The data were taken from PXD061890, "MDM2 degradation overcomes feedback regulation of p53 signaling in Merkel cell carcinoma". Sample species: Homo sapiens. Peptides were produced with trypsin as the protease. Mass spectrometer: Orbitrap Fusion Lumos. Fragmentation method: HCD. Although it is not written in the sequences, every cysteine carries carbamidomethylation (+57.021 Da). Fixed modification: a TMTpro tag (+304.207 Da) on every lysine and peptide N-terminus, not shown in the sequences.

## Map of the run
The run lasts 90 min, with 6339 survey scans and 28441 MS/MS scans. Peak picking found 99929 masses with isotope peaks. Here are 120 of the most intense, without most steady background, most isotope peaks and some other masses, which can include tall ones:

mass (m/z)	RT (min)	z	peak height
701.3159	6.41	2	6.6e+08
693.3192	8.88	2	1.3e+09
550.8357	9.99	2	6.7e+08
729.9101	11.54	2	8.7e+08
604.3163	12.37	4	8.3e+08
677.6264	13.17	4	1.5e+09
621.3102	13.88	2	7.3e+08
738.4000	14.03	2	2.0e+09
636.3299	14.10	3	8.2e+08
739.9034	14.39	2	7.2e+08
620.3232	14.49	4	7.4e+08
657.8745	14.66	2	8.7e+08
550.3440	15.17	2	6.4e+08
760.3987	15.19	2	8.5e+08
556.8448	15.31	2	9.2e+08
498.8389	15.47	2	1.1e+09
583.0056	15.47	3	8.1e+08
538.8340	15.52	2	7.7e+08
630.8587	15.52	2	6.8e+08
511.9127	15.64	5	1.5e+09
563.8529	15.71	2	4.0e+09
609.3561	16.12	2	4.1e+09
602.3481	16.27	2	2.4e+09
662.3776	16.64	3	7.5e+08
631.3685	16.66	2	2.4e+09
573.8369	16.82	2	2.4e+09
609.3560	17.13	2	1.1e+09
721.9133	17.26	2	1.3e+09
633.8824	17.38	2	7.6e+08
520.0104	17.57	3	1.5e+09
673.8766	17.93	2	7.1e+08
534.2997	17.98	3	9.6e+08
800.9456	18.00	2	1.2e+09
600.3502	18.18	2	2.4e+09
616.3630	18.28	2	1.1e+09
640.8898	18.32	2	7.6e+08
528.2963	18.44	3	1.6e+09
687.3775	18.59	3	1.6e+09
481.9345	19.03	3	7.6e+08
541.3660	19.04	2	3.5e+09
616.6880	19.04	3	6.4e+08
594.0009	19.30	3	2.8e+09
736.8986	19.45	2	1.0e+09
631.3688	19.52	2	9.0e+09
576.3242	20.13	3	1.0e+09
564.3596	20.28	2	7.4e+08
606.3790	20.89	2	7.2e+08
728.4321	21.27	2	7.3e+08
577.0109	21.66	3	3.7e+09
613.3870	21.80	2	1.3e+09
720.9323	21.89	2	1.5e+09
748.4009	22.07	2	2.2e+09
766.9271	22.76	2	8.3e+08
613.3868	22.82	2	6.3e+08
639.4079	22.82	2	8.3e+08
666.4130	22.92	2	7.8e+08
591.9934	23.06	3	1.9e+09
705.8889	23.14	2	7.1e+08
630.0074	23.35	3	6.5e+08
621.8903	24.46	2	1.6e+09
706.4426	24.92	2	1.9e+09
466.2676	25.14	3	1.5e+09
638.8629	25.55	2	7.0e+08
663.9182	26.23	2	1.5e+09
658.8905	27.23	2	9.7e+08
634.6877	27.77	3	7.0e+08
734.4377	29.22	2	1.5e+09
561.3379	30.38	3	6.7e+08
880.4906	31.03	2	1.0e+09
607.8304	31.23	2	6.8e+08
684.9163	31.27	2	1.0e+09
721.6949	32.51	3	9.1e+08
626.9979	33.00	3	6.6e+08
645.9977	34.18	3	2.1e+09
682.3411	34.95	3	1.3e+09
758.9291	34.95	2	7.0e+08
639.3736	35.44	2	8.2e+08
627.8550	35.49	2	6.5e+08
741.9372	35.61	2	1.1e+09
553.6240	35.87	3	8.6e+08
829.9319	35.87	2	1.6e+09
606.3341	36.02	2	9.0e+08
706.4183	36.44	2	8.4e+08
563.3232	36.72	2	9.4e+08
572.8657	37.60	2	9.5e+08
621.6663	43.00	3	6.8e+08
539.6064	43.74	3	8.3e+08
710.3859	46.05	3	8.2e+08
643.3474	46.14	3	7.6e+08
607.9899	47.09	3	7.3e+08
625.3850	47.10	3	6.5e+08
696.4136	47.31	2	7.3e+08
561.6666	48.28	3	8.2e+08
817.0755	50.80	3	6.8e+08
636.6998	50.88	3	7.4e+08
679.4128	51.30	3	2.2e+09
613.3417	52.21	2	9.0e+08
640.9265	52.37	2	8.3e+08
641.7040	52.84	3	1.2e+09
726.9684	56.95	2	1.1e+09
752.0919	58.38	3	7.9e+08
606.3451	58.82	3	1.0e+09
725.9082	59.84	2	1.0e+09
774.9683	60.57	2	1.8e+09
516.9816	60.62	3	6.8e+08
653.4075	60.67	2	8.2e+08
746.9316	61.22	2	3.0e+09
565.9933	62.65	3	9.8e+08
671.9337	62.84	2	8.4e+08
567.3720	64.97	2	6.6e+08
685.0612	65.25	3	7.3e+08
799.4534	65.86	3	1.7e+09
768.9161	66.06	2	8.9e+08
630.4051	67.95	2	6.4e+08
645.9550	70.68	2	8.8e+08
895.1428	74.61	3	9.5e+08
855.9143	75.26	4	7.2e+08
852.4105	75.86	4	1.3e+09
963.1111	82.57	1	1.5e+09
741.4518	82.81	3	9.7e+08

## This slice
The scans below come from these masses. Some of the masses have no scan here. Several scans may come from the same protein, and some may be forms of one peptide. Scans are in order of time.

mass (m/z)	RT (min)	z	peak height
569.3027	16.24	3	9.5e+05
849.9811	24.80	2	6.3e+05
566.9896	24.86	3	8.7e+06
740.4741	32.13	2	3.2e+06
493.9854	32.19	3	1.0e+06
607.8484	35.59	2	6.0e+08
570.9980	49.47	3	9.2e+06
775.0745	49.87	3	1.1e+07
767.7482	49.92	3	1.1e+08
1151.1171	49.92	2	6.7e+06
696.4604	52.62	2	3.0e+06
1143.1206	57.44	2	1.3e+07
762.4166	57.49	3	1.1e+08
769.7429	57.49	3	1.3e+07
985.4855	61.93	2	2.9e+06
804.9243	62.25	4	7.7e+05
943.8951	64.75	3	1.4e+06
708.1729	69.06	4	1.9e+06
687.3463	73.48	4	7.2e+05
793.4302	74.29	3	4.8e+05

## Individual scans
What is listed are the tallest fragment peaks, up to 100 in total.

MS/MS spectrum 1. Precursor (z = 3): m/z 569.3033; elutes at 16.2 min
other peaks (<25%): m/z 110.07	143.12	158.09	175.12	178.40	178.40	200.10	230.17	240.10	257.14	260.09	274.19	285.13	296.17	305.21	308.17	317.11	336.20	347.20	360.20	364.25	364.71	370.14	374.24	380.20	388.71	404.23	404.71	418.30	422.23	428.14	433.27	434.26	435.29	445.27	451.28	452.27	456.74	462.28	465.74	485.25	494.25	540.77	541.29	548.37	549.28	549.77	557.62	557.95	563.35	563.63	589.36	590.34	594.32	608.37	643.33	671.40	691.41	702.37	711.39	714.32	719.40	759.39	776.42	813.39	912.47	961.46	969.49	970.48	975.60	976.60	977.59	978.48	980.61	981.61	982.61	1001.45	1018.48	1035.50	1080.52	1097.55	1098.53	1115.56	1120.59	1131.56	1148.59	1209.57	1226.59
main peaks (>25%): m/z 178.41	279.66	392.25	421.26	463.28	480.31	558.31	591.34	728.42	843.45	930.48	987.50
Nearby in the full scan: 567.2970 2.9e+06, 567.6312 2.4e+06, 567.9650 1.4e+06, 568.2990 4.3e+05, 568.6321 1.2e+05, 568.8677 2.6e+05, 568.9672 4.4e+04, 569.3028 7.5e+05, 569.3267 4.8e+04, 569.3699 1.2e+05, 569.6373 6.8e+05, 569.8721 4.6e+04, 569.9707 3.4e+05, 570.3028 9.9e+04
Fragment matches: y1 +R 175.12 | y2 +V 274.19 | y3 +F 421.26 | y4 +H 558.31 | y4^2 279.66 | y5 +L 671.40 | y5^2 336.20 | y6 +G 728.42 | y6^2 364.71 | y7 +D 843.45 | y7^2 422.23 | y8 +S 930.48 | y8^2 465.74 | y9 +G 987.50 | y9^2 494.25 | y10 +Q 1115.56 | b1 +S 392.25 | b2 +A 463.28 | b3 +Q 591.34 | b4 +Q 719.40 | b5 +G 776.42 | b7 +SD 978.48 | b8 +G 1035.50 | b9 +L 1148.59 | b10^2 +H 643.33 | y1-NH3 158.09 | y3-NH3 404.23 | y4-NH3 541.29 | y6-NH3 711.39 | y8-H2O 912.47 | y8-H2O^2 456.74 | y9-H2O 969.49 | y9-NH3 970.48 | y9-H2O^2 485.25 | y10-H2O 1097.55 | y10-NH3 1098.53 | y10-H2O^2 549.28 | y10-NH3^2 549.77 | y11-NH3 1226.59 | b2-H2O 445.27 | b4-NH3 702.37 | b5-NH3 759.39 | b7-NH3 961.46 | b8-NH3 1018.48 | b9-NH3 1131.56 | a1 364.25 | a2 435.29 | a3 563.35 | a4 691.41 | a9 1120.59 | precursor-NH3^3 563.63 | AQ internal 200.10 | HF-CO internal 257.14 | GSD internal 260.09 | HF internal 285.13 | GLH internal 308.17 | GSDG internal 317.11 | immonium H 110.07 | cleaved tag 305.21
Candidate: SAQQGSDGLHFVR
Match probability: 0.99
From: WD repeat-containing protein 62 (WDR62, O43379)

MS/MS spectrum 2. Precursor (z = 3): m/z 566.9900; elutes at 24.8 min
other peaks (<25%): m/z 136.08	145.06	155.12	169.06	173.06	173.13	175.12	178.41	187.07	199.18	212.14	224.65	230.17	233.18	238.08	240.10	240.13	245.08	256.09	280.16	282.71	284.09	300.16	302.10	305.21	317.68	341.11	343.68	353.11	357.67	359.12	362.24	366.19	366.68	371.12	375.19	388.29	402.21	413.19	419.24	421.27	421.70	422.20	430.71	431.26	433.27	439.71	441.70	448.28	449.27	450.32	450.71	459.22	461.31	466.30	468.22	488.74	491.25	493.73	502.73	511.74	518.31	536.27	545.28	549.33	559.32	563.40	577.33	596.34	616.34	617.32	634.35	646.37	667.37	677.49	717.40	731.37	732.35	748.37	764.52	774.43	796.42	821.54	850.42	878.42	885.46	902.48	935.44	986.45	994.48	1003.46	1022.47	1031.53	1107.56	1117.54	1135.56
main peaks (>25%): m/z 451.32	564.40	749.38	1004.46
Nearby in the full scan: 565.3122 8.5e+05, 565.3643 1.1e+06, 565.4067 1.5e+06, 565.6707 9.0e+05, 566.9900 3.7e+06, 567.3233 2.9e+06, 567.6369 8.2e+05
Fragment matches: y1 +K 451.32 | y2 +L 564.40 | y2^2 282.71 | y3 +L 677.49 | y4 +S 764.52 | y5 +G 821.54 | b1 +G 362.24 | b2 +S 449.27 | b3 +Q 577.33 | b4 +G 634.35 | b5 +D 749.38 | b6 +E 878.42 | b7 +G 935.44 | b8 +S 1022.47 | b9 +L 1135.56 | b2-H2O 431.26 | b3-H2O 559.32 | b4-H2O 616.34 | b4-NH3 617.32 | b5-H2O 731.37 | b5-NH3 732.35 | b8-H2O 1004.46 | b9-H2O 1117.54 | a2 421.27 | a3 549.33 | a6 850.42 | a8 994.48 | a9 1107.56 | GS internal 145.06 | EG-H2O internal 169.06 | GD internal 173.06 | EG internal 187.07 | DE internal 245.08 | GDE-H2O internal 284.09 | GDE internal 302.10 | GDEG internal 359.12 | cleaved tag 305.21
Candidate: GSQGDEGSLLK
Match probability: 0.99
From: WD repeat-containing protein 62 (WDR62, O43379)

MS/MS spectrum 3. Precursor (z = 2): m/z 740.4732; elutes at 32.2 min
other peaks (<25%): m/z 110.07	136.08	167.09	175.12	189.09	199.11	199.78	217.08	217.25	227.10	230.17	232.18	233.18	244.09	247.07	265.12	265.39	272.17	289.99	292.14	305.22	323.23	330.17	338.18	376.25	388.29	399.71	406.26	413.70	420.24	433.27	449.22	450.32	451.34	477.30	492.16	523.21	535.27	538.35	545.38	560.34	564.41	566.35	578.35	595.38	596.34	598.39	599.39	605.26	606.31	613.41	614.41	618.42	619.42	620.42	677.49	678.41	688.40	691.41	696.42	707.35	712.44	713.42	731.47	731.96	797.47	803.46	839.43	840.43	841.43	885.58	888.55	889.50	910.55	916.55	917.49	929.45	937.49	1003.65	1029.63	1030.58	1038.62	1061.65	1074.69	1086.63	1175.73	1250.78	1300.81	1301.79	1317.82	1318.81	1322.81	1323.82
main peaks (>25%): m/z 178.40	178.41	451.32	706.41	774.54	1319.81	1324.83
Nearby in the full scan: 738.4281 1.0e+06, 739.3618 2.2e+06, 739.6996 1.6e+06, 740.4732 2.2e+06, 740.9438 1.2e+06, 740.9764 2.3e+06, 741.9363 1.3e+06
Fragment matches: y1 +K 451.32 | y2 +L 564.41 | y3 +L 677.49 | y4 +P 774.54 | y6 +TQ 1003.65 | y7 +A 1074.69 | b1 +T 406.26 | b2 +A 477.30 | b3 +T 578.35 | b4 +Q 706.41 | b5 +P 803.46 | b6 +L 916.55 | b7 +L 1029.63 | y5-NH3 885.58 | b3-H2O 560.34 | b4-H2O 688.40 | a4 678.41 | a6 888.55 | precursor-H2O^2 731.47 | precursor-NH3^2 731.96 | cleaved tag 305.22
Candidate: TATQPLLK
Match probability: 0.99
From: Solute carrier family 12 member 2 (SLC12A2, P55011)

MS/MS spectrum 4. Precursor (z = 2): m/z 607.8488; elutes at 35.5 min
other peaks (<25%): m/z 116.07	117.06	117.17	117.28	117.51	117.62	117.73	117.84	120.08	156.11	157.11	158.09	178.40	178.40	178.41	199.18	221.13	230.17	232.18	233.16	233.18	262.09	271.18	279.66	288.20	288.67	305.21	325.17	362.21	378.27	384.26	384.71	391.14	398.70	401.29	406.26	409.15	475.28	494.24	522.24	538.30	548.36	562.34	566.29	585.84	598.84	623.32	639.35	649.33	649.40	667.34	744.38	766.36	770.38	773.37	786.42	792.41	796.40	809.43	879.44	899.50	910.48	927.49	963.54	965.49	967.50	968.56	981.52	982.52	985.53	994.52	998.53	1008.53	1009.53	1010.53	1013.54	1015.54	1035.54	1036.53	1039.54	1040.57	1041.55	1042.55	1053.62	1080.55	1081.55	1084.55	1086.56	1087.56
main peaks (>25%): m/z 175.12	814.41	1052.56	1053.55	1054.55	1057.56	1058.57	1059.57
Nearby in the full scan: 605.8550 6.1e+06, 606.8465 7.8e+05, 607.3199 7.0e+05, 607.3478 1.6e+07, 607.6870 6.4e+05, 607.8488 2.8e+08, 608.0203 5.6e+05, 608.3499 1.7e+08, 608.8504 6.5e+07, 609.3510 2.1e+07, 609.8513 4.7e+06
Fragment matches: y1 +R 175.12 | y2 +L 288.20 | y3 +I 401.29 | y4 +F 548.36 | y5 +T 649.40 | y6 +C 809.43 | b1 +T 406.26 | b2 +C 566.29 | b3 +T 667.34 | b4 +F 814.41 | b5 +I 927.49 | b6 +L 1040.57 | y1-H2O 157.11 | y1-NH3 158.09 | y2-NH3 271.18 | y3-NH3 384.26 | y6-NH3 792.41 | b3-H2O 649.33 | b4-H2O 796.40 | a1 378.27 | a2 538.30 | a3 639.35 | a4 786.42 | a5 899.50 | precursor-H2O^2 598.84 | TFI internal 362.21 | CTF-H2O internal 391.14 | CTF internal 409.15 | CTFI internal 522.24 | immonium F 120.08 | cleaved tag 305.21
Candidate: TCTFILR
Match probability: 0.99
From: T-complex protein 1 subunit eta (CCT7, Q99832)

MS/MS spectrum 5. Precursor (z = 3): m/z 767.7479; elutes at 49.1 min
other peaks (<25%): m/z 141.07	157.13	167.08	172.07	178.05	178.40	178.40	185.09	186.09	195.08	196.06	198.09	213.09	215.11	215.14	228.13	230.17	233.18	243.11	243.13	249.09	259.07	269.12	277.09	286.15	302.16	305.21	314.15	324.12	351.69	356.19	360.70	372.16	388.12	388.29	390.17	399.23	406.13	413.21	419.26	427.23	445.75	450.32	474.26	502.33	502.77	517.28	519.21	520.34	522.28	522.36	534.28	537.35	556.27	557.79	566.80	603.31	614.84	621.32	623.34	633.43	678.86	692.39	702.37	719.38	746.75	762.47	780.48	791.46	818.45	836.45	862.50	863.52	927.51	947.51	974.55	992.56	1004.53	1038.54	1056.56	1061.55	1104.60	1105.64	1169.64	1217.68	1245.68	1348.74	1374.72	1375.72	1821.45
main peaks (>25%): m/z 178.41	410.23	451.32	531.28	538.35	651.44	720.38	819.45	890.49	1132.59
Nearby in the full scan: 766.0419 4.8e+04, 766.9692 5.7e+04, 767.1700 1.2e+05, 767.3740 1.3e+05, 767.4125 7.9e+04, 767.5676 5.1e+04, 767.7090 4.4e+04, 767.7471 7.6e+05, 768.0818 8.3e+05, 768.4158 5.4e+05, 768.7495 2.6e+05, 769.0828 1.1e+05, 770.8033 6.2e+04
Fragment matches: y1 +K 451.32 | y2 +S 538.35 | y3 +L 651.44 | y4 +E 780.48 | y5 +M[Oxidation] 927.51 | y6 +E 1056.56 | y7 +I 1169.64 | b1 +N 419.26 | b2 +D 534.28 | b3 +S 621.32 | b4 +V 720.38 | b5 +V 819.45 | b6 +A 890.49 | b7 +G 947.51 | b8 +G 1004.53 | b9 +G 1061.55 | b10 +A 1132.59 | b11 +I 1245.68 | b12 +E 1374.72 | y2-H2O 520.34 | y3-H2O 633.43 | y4-H2O 762.47 | y5-CH4SO 863.52 | y6-CH4SO 992.56 | y6-H2O 1038.54 | y7-CH4SO 1105.64 | b3-H2O 603.31 | b4-H2O 702.37 | a4 692.39 | a5 791.46 | a6 862.50 | a10 1104.60 | a11 1217.68 | GGG internal 172.07 | AGG internal 186.09 | IE-CO internal 215.14 | VAG internal 228.13 | AGGG internal 243.11 | IE internal 243.13 | EM[Oxidation]-CO internal 249.09 | EM[Oxidation]-H2O internal 259.07 | EM[Oxidation] internal 277.09 | IEM[Oxidation]-H2O internal 372.16 | EM[Oxidation]E-H2O internal 388.12 | IEM[Oxidation] internal 390.17 | EM[Oxidation]E internal 406.13 | IEM[Oxidation]E internal 519.21 | cleaved tag 305.21 | b12 iso1 1375.72
Candidate: NDSVVAGGGAIEM[Oxidation]ELSK
Match probability: 0.99
From: T-complex protein 1 subunit eta (CCT7, Q99832)

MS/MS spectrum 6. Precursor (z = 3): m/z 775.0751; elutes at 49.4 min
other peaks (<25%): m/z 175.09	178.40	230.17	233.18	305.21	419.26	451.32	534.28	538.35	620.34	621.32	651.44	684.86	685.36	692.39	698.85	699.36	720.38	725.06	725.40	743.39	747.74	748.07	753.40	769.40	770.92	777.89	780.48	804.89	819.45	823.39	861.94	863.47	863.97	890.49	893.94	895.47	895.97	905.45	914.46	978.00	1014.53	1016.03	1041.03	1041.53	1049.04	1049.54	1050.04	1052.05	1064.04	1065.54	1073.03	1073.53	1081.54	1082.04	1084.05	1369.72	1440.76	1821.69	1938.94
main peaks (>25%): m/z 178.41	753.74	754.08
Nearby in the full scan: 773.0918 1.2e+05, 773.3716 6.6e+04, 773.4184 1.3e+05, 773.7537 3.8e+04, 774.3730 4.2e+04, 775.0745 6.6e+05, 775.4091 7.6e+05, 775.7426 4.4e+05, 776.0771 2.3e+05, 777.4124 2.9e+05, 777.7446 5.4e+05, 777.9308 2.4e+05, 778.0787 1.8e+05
Fragment matches: y1 +K 451.32 | y2 +S 538.35 | y3 +L 651.44 | y4 +E 780.48 | y15^2 895.47 | b1 +N 419.26 | b2 +D 534.28 | b3 +S 621.32 | b4 +V 720.38 | b5 +V 819.45 | b6 +A 890.49 | y11-CH4SO 1369.72 | y12-CH4SO 1440.76 | y15-CH4SO^2 863.47 | a4 692.39 | precursor-CH4SO^3 753.74 | precursor-NH3^3 769.40 | cleaved tag 305.21 | y15-CH4SO^2 iso1 863.97 | y15^2 iso1 895.97
Candidate: NDSVVAGGGAIEM[Oxidation]ELSK and a sodium ion in place of a proton (+21.982 Da), position not fixed by the fragments
Match probability: 0.40
From: T-complex protein 1 subunit eta (CCT7, Q99832), if the peptide is right

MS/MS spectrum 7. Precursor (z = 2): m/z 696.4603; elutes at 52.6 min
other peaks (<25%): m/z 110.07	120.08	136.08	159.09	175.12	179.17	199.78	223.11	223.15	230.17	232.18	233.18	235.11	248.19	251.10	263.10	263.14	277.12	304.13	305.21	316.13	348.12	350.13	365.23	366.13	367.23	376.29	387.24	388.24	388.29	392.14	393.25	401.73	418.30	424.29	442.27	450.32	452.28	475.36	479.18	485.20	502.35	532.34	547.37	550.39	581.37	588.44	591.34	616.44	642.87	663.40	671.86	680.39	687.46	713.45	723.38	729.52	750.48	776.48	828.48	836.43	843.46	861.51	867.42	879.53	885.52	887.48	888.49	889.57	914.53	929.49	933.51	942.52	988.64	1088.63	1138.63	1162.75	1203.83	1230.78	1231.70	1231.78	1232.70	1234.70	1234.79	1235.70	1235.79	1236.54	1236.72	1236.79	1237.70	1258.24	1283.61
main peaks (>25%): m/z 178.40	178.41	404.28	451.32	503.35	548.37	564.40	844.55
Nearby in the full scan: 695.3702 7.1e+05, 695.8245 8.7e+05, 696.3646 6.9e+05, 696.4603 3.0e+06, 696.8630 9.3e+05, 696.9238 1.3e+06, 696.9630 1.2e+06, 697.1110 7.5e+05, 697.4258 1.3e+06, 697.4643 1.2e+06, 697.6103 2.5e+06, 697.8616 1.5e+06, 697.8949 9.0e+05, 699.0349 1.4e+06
Fragment matches: y1 +K 451.32 | y2 +P 548.37 | y3 +D 663.40 | y4 +L 776.48 | y5 +I 889.57 | y6 +V 988.64 | b1 +V 404.28 | b2 +V 503.35 | b3 +I 616.44 | b4 +L 729.52 | b5 +D 844.55 | a1 376.29 | a2 475.36 | a3 588.44 | precursor-H2O^2 687.46 | cleaved tag 305.21
Candidate: VVILDPK
Match probability: 0.85
Next best: VVLLDPK (0.10)
The I/L forms fit the peaks equally well.
From: WD repeat-containing protein 62 (WDR62, O43379) (or a close relative)

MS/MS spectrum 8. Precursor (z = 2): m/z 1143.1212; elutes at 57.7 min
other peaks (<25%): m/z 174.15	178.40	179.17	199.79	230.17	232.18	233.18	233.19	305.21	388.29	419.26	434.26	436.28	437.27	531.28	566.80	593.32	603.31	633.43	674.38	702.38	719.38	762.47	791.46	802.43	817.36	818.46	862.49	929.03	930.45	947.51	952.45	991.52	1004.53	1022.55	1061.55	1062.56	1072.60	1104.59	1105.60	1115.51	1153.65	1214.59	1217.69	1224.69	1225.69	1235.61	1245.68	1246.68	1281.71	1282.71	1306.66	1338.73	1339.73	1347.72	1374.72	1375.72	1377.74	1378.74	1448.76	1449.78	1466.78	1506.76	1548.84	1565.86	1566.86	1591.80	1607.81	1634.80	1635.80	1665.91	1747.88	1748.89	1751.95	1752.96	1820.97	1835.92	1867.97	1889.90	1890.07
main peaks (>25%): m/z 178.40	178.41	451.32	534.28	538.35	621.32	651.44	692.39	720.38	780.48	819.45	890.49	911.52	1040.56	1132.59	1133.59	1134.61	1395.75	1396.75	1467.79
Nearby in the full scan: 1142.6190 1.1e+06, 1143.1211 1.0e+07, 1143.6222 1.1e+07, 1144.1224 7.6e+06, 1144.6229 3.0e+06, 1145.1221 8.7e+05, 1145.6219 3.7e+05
Relative to scan 5, the neutral mass is about 15.99 Da lighter. The peaks in common include that scan's b9, b10, b11, b12, y1, y2, y3 and y4. Moved by the same mass: that scan's y5 to 911.52, y6 to 1040.56, y7 to 1153.65.
Fragment matches: y1 +K 451.32 | y2 +S 538.35 | y3 +L 651.44 | y4 +E 780.48 | y5 +M 911.52 | y6 +E 1040.56 | y7 +I 1153.65 | y8 +A 1224.69 | y9 +G 1281.71 | y10 +G 1338.73 | y11 +G 1395.75 | y12 +A 1466.78 | y13 +V 1565.86 | y15 +SV 1751.95 | b1 +N 419.26 | b2 +D 534.28 | b3 +S 621.32 | b4 +V 720.38 | b5 +V 819.45 | b6 +A 890.49 | b7 +G 947.51 | b8 +G 1004.53 | b9 +G 1061.55 | b10 +A 1132.59 | b11 +I 1245.68 | b12 +E 1374.72 | b14 +ME 1634.80 | b15 +L 1747.88 | y3-H2O 633.43 | y4-H2O 762.47 | y6-H2O 1022.55 | y11-H2O 1377.74 | y12-H2O 1448.76 | b3-H2O 603.31 | b4-H2O 702.38 | b5-NH3 802.43 | a3 593.32 | a4 692.39 | a5 791.46 | a6 862.49 | a10 1104.59 | a11 1217.69 | precursor-NH3^2 1134.61 | cleaved tag 305.21 | b9 iso1 1062.56 | a10 iso1 1105.60 | b10 iso1 1133.59 | y8 iso1 1225.69 | b11 iso1 1246.68 | y9 iso1 1282.71 | b12 iso1 1375.72 | y11-H2O iso1 1378.74 | y11 iso1 1396.75 | y12 iso1 1467.79
Candidate: NDSVVAGGGAIEMELSK
Match probability: 0.99
From: T-complex protein 1 subunit eta (CCT7, Q99832)

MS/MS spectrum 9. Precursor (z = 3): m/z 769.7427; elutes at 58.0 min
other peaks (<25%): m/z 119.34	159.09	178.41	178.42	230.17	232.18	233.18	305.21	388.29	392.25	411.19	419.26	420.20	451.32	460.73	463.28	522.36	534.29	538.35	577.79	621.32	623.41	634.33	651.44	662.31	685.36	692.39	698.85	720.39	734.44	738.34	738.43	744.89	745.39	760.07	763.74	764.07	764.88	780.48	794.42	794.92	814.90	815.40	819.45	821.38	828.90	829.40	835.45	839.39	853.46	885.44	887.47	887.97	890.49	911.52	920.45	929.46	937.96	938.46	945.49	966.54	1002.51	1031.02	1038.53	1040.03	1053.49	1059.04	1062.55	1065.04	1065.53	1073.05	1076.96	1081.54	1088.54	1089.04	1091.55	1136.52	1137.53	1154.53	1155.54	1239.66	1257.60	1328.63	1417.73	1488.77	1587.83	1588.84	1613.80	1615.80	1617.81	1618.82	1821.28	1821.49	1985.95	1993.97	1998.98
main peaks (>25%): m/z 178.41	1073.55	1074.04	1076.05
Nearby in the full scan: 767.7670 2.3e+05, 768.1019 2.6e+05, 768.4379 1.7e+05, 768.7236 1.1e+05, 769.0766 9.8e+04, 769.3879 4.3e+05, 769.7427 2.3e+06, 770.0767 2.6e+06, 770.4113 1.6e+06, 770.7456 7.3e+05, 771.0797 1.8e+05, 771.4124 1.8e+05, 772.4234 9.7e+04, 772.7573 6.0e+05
Relative to scan 8, this peptide measures about 21.98 Da heavier. The peaks in common include that scan's b4, b5, b6, y1, y2, y3, y4 and y5. Moved by the same mass: scan 8's y6 to 1062.55, y11 to 1417.73, y12 to 1488.77, y13 to 1587.83.
Fragment matches: y1 +K 451.32 | y2 +S 538.35 | y3 +L 651.44 | y4 +E 780.48 | y5 +M 911.52 | y6 +E[Cation:Na] 1062.55 | y11 1417.73 | y12 +A 1488.77 | y12^2 744.89 | y13 +V 1587.83 | y13^2 794.42 | y15^2 +SV 887.47 | b1 +N 419.26 | b2 +D 534.29 | b3 +S 621.32 | b4 +V 720.39 | b5 +V 819.45 | b6 +A 890.49 | a4 692.39 | precursor-H2O^3 763.74 | precursor-NH3^3 764.07 | cleaved tag 305.21 | y13^2 iso1 794.92 | y13 iso1 1588.84
Candidate: NDSVVAGGGAIEMELSK and a sodium ion in place of a proton (+21.982 Da), position not fixed by the fragments
Match probability: 0.90
From: T-complex protein 1 subunit eta (CCT7, Q99832)

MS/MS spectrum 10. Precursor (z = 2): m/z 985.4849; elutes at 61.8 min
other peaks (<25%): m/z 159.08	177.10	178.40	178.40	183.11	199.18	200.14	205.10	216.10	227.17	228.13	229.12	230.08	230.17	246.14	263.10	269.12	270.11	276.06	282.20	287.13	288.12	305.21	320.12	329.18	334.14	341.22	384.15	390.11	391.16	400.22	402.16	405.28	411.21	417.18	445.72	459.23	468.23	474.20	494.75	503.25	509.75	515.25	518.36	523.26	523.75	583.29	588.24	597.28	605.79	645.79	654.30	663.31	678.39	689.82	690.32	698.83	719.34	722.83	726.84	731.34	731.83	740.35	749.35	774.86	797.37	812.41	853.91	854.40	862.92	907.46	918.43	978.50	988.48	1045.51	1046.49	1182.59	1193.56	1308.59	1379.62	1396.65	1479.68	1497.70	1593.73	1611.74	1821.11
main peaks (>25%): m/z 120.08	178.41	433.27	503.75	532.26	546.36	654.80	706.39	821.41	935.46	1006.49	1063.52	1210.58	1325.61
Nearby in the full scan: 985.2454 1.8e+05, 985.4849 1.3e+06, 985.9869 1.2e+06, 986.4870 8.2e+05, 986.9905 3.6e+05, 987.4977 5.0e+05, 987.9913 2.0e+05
Fragment matches: y2 +LN 246.14 | b1 +Q 433.27 | b2 +L 546.36 | b3 +C 706.39 | b4 +D 821.41 | b5 +N 935.46 | b6 +A 1006.49 | b7 +G 1063.52 | b8 +F 1210.58 | b9 +D 1325.61 | b10 +A 1396.65 | b11 +T 1497.70 | b12 +N 1611.74 | y2-H2O 228.13 | y2-NH3 229.12 | y3-H2O 341.22 | b5-NH3 918.43 | b6-H2O 988.48 | b7-H2O 1045.51 | b7-NH3 1046.49 | b8-NH3 1193.56 | b9-NH3 1308.59 | b10-NH3 1379.62 | b11-H2O 1479.68 | b12-H2O 1593.73 | a1 405.28 | a2 518.36 | a3 678.39 | a5 907.46 | a6 978.50 | a8 1182.59 | GF-CO internal 177.10 | IL-CO internal 199.18 | GF internal 205.10 | TN internal 216.10 | IL internal 227.17 | DN internal 230.08 | FD internal 263.10 | ATN-H2O internal 269.12 | DAT-H2O internal 270.11 | CD internal 276.06 | ATN internal 287.13 | DAT internal 288.12 | GFD internal 320.12 | TNI internal 329.18 | FDA internal 334.14 | CDN internal 390.11 | AGFD internal 391.16 | ATNI internal 400.22 | DATN internal 402.16 | immonium F 120.08 | cleaved tag 305.21
Candidate: QLCDNAGFDATNILN
Match probability: 0.99
From: T-complex protein 1 subunit eta (CCT7, Q99832)

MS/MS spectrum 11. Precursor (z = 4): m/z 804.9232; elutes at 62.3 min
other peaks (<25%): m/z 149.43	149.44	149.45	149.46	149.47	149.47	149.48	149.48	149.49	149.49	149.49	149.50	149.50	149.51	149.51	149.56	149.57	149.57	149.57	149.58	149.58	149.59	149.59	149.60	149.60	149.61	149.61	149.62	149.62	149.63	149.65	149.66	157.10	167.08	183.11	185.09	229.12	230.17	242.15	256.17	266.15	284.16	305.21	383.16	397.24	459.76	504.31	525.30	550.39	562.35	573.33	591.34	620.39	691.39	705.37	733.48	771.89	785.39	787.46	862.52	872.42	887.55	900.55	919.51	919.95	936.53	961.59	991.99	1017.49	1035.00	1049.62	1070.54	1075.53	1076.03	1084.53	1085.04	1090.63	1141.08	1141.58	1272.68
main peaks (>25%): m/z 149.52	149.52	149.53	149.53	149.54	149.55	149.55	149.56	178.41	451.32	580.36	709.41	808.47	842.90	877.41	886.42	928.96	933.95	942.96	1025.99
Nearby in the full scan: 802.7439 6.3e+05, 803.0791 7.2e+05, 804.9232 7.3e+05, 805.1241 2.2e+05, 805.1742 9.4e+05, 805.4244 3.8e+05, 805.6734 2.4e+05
Fragment matches: y1 +K 451.32 | y2 +E 580.36 | y3 +E 709.41 | y4 +V 808.47 | y5 +Q 936.53 | y6 +L 1049.62 | b3 +GAA 504.31 | b4 +S 591.34 | b6 +PV 787.46 | b7 +L 900.55 | b10 +QED 1272.68 | b11^2 +H 705.37 | b12^2 +C 785.39 | b13^2 +D 842.90 | b14^2 +S 886.42 | b15^2 +L 942.96 | b17^2 +PS 1035.00 | b18^2 +V 1084.53 | b19^2 +L 1141.08 | y2-H2O 562.35 | y3-H2O 691.39 | y5-NH3 919.51 | y5-H2O^2 459.76 | b4-H2O 573.33 | b14-H2O^2 877.41 | b15-H2O^2 933.95 | b17-H2O^2 1025.99 | b18-H2O^2 1075.53 | b18-NH3^2 1076.03 | SP-CO internal 157.10 | SP-H2O internal 167.08 | SP internal 185.09 | VE internal 229.12 | LQ internal 242.15 | SPV-H2O internal 266.15 | SPV internal 284.16 | SPVL internal 397.24 | PSVLQ internal 525.30 | cleaved tag 305.21 | b18^2 iso1 1085.04 | b19^2 iso1 1141.58
Candidate: GAASPVLQEDHCDSLPSVLQVEEK
Match probability: 0.99
From: Junction-mediating and -regulatory protein (JMY, Q8N9B5)

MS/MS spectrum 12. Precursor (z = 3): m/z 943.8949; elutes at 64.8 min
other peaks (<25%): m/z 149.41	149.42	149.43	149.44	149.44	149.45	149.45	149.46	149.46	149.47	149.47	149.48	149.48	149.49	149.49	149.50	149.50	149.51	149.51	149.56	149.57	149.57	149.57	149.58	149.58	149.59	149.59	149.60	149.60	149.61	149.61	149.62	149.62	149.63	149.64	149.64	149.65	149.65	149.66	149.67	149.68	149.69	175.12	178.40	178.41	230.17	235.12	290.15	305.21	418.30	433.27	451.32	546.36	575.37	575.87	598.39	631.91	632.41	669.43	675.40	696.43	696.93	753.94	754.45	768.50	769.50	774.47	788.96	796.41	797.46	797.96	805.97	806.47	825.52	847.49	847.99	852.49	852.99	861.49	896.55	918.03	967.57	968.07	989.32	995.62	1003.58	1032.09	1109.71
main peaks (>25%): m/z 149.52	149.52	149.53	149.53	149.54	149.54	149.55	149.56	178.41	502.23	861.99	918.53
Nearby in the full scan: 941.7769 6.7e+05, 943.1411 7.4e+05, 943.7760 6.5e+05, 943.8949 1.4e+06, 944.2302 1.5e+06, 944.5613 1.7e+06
Fragment matches: y1 +K 451.32 | y2 +F 598.39 | y3 +A 669.43 | y4 +V 768.50 | y5 +G 825.52 | y6 +A 896.55 | y7 +V 995.62 | b6^2 575.37 | b7^2 +L 631.91 | b8^2 +E 696.43 | b9^2 +D 753.94 | b10^2 +S 797.46 | b11^2 +Q 861.49 | b12^2 +L 918.03 | b13^2 +V 967.57 | b11-H2O^2 852.49 | cleaved tag 305.21 | b6^2 iso1 575.87 | b7^2 iso1 632.41 | b8^2 iso1 696.93 | b9^2 iso1 754.45 | b10^2 iso1 797.96 | b11^2 iso1 861.99
Candidate: KVQGGALEDSQLVAGVAFK
Match probability: 0.99
From: T-complex protein 1 subunit eta (CCT7, Q99832)

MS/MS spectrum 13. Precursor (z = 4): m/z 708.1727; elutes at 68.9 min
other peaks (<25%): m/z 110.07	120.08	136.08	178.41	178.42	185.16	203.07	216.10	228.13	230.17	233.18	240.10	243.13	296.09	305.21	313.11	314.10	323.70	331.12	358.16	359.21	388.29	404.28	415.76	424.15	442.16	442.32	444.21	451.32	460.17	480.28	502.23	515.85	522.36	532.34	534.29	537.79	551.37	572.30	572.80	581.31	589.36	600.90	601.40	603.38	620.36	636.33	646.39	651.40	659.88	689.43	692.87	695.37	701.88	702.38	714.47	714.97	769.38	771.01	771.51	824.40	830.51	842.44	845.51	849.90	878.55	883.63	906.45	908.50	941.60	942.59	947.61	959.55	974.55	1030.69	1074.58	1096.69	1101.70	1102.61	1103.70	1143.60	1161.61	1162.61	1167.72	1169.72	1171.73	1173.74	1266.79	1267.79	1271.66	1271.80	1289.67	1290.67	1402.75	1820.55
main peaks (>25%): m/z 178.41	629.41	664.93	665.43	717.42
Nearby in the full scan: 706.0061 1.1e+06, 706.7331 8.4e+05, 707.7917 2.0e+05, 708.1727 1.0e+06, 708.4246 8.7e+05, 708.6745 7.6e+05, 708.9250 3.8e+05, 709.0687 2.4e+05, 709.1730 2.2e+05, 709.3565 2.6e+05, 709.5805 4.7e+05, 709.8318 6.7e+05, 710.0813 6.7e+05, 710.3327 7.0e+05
Fragment matches: y1 +K 451.32 | y2 +K 883.63 | y2^2 442.32 | y3 +F 1030.69 | y3^2 515.85 | y4^2 +A 551.37 | y5^2 +V 600.90 | y6^2 +G 629.41 | y7^2 +A 664.93 | y8^2 +V 714.47 | y9^2 +L 771.01 | y11^2 +SQ 878.55 | b1 +V 404.28 | b2 +Q 532.34 | b3 +G 589.36 | b4 +G 646.39 | b5 +A 717.42 | b6 +L 830.51 | b7 +E 959.55 | b8 +D 1074.58 | b9 +S 1161.61 | b10 +Q 1289.67 | b11 +L 1402.75 | b9-H2O 1143.60 | b10-H2O 1271.66 | a5 689.43 | DS internal 203.07 | SQ internal 216.10 | VAG internal 228.13 | LE internal 243.13 | DSQ-H2O internal 313.11 | DSQ internal 331.12 | LED internal 358.16 | DSQL internal 444.21 | EDSQ internal 460.17 | immonium F 120.08 | cleaved tag 305.21 | y5^2 iso1 601.40 | y7^2 iso1 665.43 | y8^2 iso1 714.97 | b9 iso1 1162.61 | b10 iso1 1290.67
Candidate: VQGGALEDSQLVAGVAFKK
Match probability: 0.99
From: T-complex protein 1 subunit eta (CCT7, Q99832)

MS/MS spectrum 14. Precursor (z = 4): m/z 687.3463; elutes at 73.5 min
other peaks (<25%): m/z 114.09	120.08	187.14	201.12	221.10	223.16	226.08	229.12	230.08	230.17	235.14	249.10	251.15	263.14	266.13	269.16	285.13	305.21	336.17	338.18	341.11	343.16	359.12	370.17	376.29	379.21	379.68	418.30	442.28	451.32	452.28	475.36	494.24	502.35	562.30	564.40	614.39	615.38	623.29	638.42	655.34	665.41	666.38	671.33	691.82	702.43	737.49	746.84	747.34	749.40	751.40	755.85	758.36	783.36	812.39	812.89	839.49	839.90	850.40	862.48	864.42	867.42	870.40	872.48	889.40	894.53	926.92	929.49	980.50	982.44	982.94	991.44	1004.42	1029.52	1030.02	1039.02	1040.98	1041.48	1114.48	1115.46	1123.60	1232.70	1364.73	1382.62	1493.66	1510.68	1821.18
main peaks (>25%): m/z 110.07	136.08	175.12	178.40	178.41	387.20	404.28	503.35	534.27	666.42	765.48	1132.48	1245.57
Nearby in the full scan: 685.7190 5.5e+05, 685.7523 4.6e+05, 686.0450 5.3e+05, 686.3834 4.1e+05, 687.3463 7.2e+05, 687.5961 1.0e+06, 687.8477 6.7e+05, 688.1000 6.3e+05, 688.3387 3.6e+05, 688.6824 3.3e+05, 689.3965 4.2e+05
Fragment matches: y1 +R 175.12 | y3 +PD 387.20 | y4 +F 534.27 | y5 +H 671.33 | y5^2 336.17 | y6 +S 758.36 | y6^2 379.68 | y7 +M 889.40 | y8 +D 1004.42 | y9 +Q 1132.48 | y10 +L 1245.57 | y10^2 623.29 | y11 +H 1382.62 | y11^2 691.82 | y12 +Q 1510.68 | y12^2 755.85 | y13^2 +I 812.39 | y15^2 +ND 926.92 | y16^2 +E 991.44 | y17^2 +V 1040.98 | b1 +V 404.28 | b2 +V 503.35 | b3 +Y 666.42 | b4 +V 765.48 | b5 +E 894.53 | b7 +ND 1123.60 | b9 +IQ 1364.73 | b10^2 +H 751.40 | b13^2 +LQD 929.49 | y3-NH3 370.17 | y9-H2O 1114.48 | y9-NH3 1115.46 | y12-NH3 1493.66 | y12-H2O^2 746.84 | y12-NH3^2 747.34 | y16-H2O^2 982.44 | y16-NH3^2 982.94 | b15-H2O^2 1029.52 | b15-NH3^2 1030.02 | a1 376.29 | a2 475.36 | a3 638.42 | a4 737.49 | VE-CO internal 201.12 | HL-CO internal 223.16 | VE internal 229.12 | ND internal 230.08 | VY-CO internal 235.14 | HL internal 251.15 | VY internal 263.14 | QH internal 266.13 | HF internal 285.13 | END-H2O internal 341.11 | VEN internal 343.16 | END internal 359.12 | IQH internal 379.21 | DIQH internal 494.24 | immonium H 110.07 | immonium F 120.08 | immonium Y 136.08 | cleaved tag 305.21 | y13^2 iso1 812.89 | y17^2 iso1 1041.48
Candidate: VVYVENDIQHLQDMSHFPDR
Match probability: 0.99
From: WD repeat-containing protein 62 (WDR62, O43379)

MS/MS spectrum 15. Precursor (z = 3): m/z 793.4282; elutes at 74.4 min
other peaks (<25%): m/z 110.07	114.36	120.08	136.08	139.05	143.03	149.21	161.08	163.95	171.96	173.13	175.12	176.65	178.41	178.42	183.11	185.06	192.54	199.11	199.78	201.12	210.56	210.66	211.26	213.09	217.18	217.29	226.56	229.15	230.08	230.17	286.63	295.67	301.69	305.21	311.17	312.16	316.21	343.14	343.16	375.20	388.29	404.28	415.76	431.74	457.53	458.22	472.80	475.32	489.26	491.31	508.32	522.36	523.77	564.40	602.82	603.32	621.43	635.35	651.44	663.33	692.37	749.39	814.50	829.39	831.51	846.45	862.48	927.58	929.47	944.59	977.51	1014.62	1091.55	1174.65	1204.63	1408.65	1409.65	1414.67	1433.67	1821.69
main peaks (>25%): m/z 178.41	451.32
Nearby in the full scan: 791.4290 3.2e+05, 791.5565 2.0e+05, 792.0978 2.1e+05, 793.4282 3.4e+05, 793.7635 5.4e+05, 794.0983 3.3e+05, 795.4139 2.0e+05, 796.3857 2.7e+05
Fragment matches: y1 +K 451.32 | y2 +L 564.40 | y3 +S 651.44 | y4 +Y 814.50 | y5 +I 927.58 | y6 +S 1014.62 | y7 +C 1174.65 | b1 +V 404.28 | b2 +A 475.32 | b3 +C 635.35 | b4 +G 692.37 | b5 +G 749.39 | b6 +L 862.48 | b7 +D 977.51 | b8 +N 1091.55 | b9 +I 1204.63 | LDN internal 343.16 | immonium Y 136.08 | cleaved tag 305.21
Candidate: VACGGLDNICSIYSLK
Match probability: 0.99
From: Guanine nucleotide-binding protein G(I)/G(S)/G(T) subunit beta-2 (GNB2, P62879)

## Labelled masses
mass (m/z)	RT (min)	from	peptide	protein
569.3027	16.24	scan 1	SAQQGSDGLHFVR	WDR62
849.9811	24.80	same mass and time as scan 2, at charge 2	GSQGDEGSLLK	WDR62
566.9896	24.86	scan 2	GSQGDEGSLLK	WDR62
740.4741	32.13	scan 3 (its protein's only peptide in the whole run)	TATQPLLK	SLC12A2 (rests on one peptide)
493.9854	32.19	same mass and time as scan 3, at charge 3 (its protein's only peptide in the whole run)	TATQPLLK	SLC12A2 (rests on one peptide)
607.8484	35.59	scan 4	TCTFILR	CCT7
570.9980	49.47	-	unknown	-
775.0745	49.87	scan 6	NDSVVAGGGAIEM[Oxidation]ELSK plus a sodium ion in place of a proton (+21.982 Da), site not determined (only a guess)	CCT7, if the peptide is right
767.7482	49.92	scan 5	NDSVVAGGGAIEM[Oxidation]ELSK	CCT7
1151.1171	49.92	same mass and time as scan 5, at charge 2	NDSVVAGGGAIEM[Oxidation]ELSK	CCT7
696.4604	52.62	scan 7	VVILDPK	WDR62 (or a close relative)
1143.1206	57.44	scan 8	NDSVVAGGGAIEMELSK	CCT7
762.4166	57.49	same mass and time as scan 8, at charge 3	NDSVVAGGGAIEMELSK	CCT7
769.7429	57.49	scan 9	NDSVVAGGGAIEMELSK and a sodium ion in place of a proton (+21.982 Da), position not fixed by the fragments	CCT7
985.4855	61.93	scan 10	QLCDNAGFDATNILN	CCT7
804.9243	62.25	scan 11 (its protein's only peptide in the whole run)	GAASPVLQEDHCDSLPSVLQVEEK	JMY (rests on one peptide)
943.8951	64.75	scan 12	KVQGGALEDSQLVAGVAFK	CCT7
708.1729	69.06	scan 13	VQGGALEDSQLVAGVAFKK	CCT7
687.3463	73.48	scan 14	VVYVENDIQHLQDMSHFPDR	WDR62
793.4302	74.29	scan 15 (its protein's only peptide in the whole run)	VACGGLDNICSIYSLK	GNB2 (rests on one peptide)

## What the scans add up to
- Scans 1, 2, 7 and 14: 4 peptides of WD repeat-containing protein 62 (WDR62, O43379). These scans cover residues 93-99, 462-481, 609-621 and 668-678 of its 1518 residues. 1 of the peptides could also come from a close relative.
- Scans 4, 5, 8, 9, 10, 12 and 13: 5 peptides of T-complex protein 1 subunit eta (CCT7, Q99832). These scans cover residues 199-218, 369-375, 402-418 and 448-462 of its 543 residues. Scan 6 may belong here too.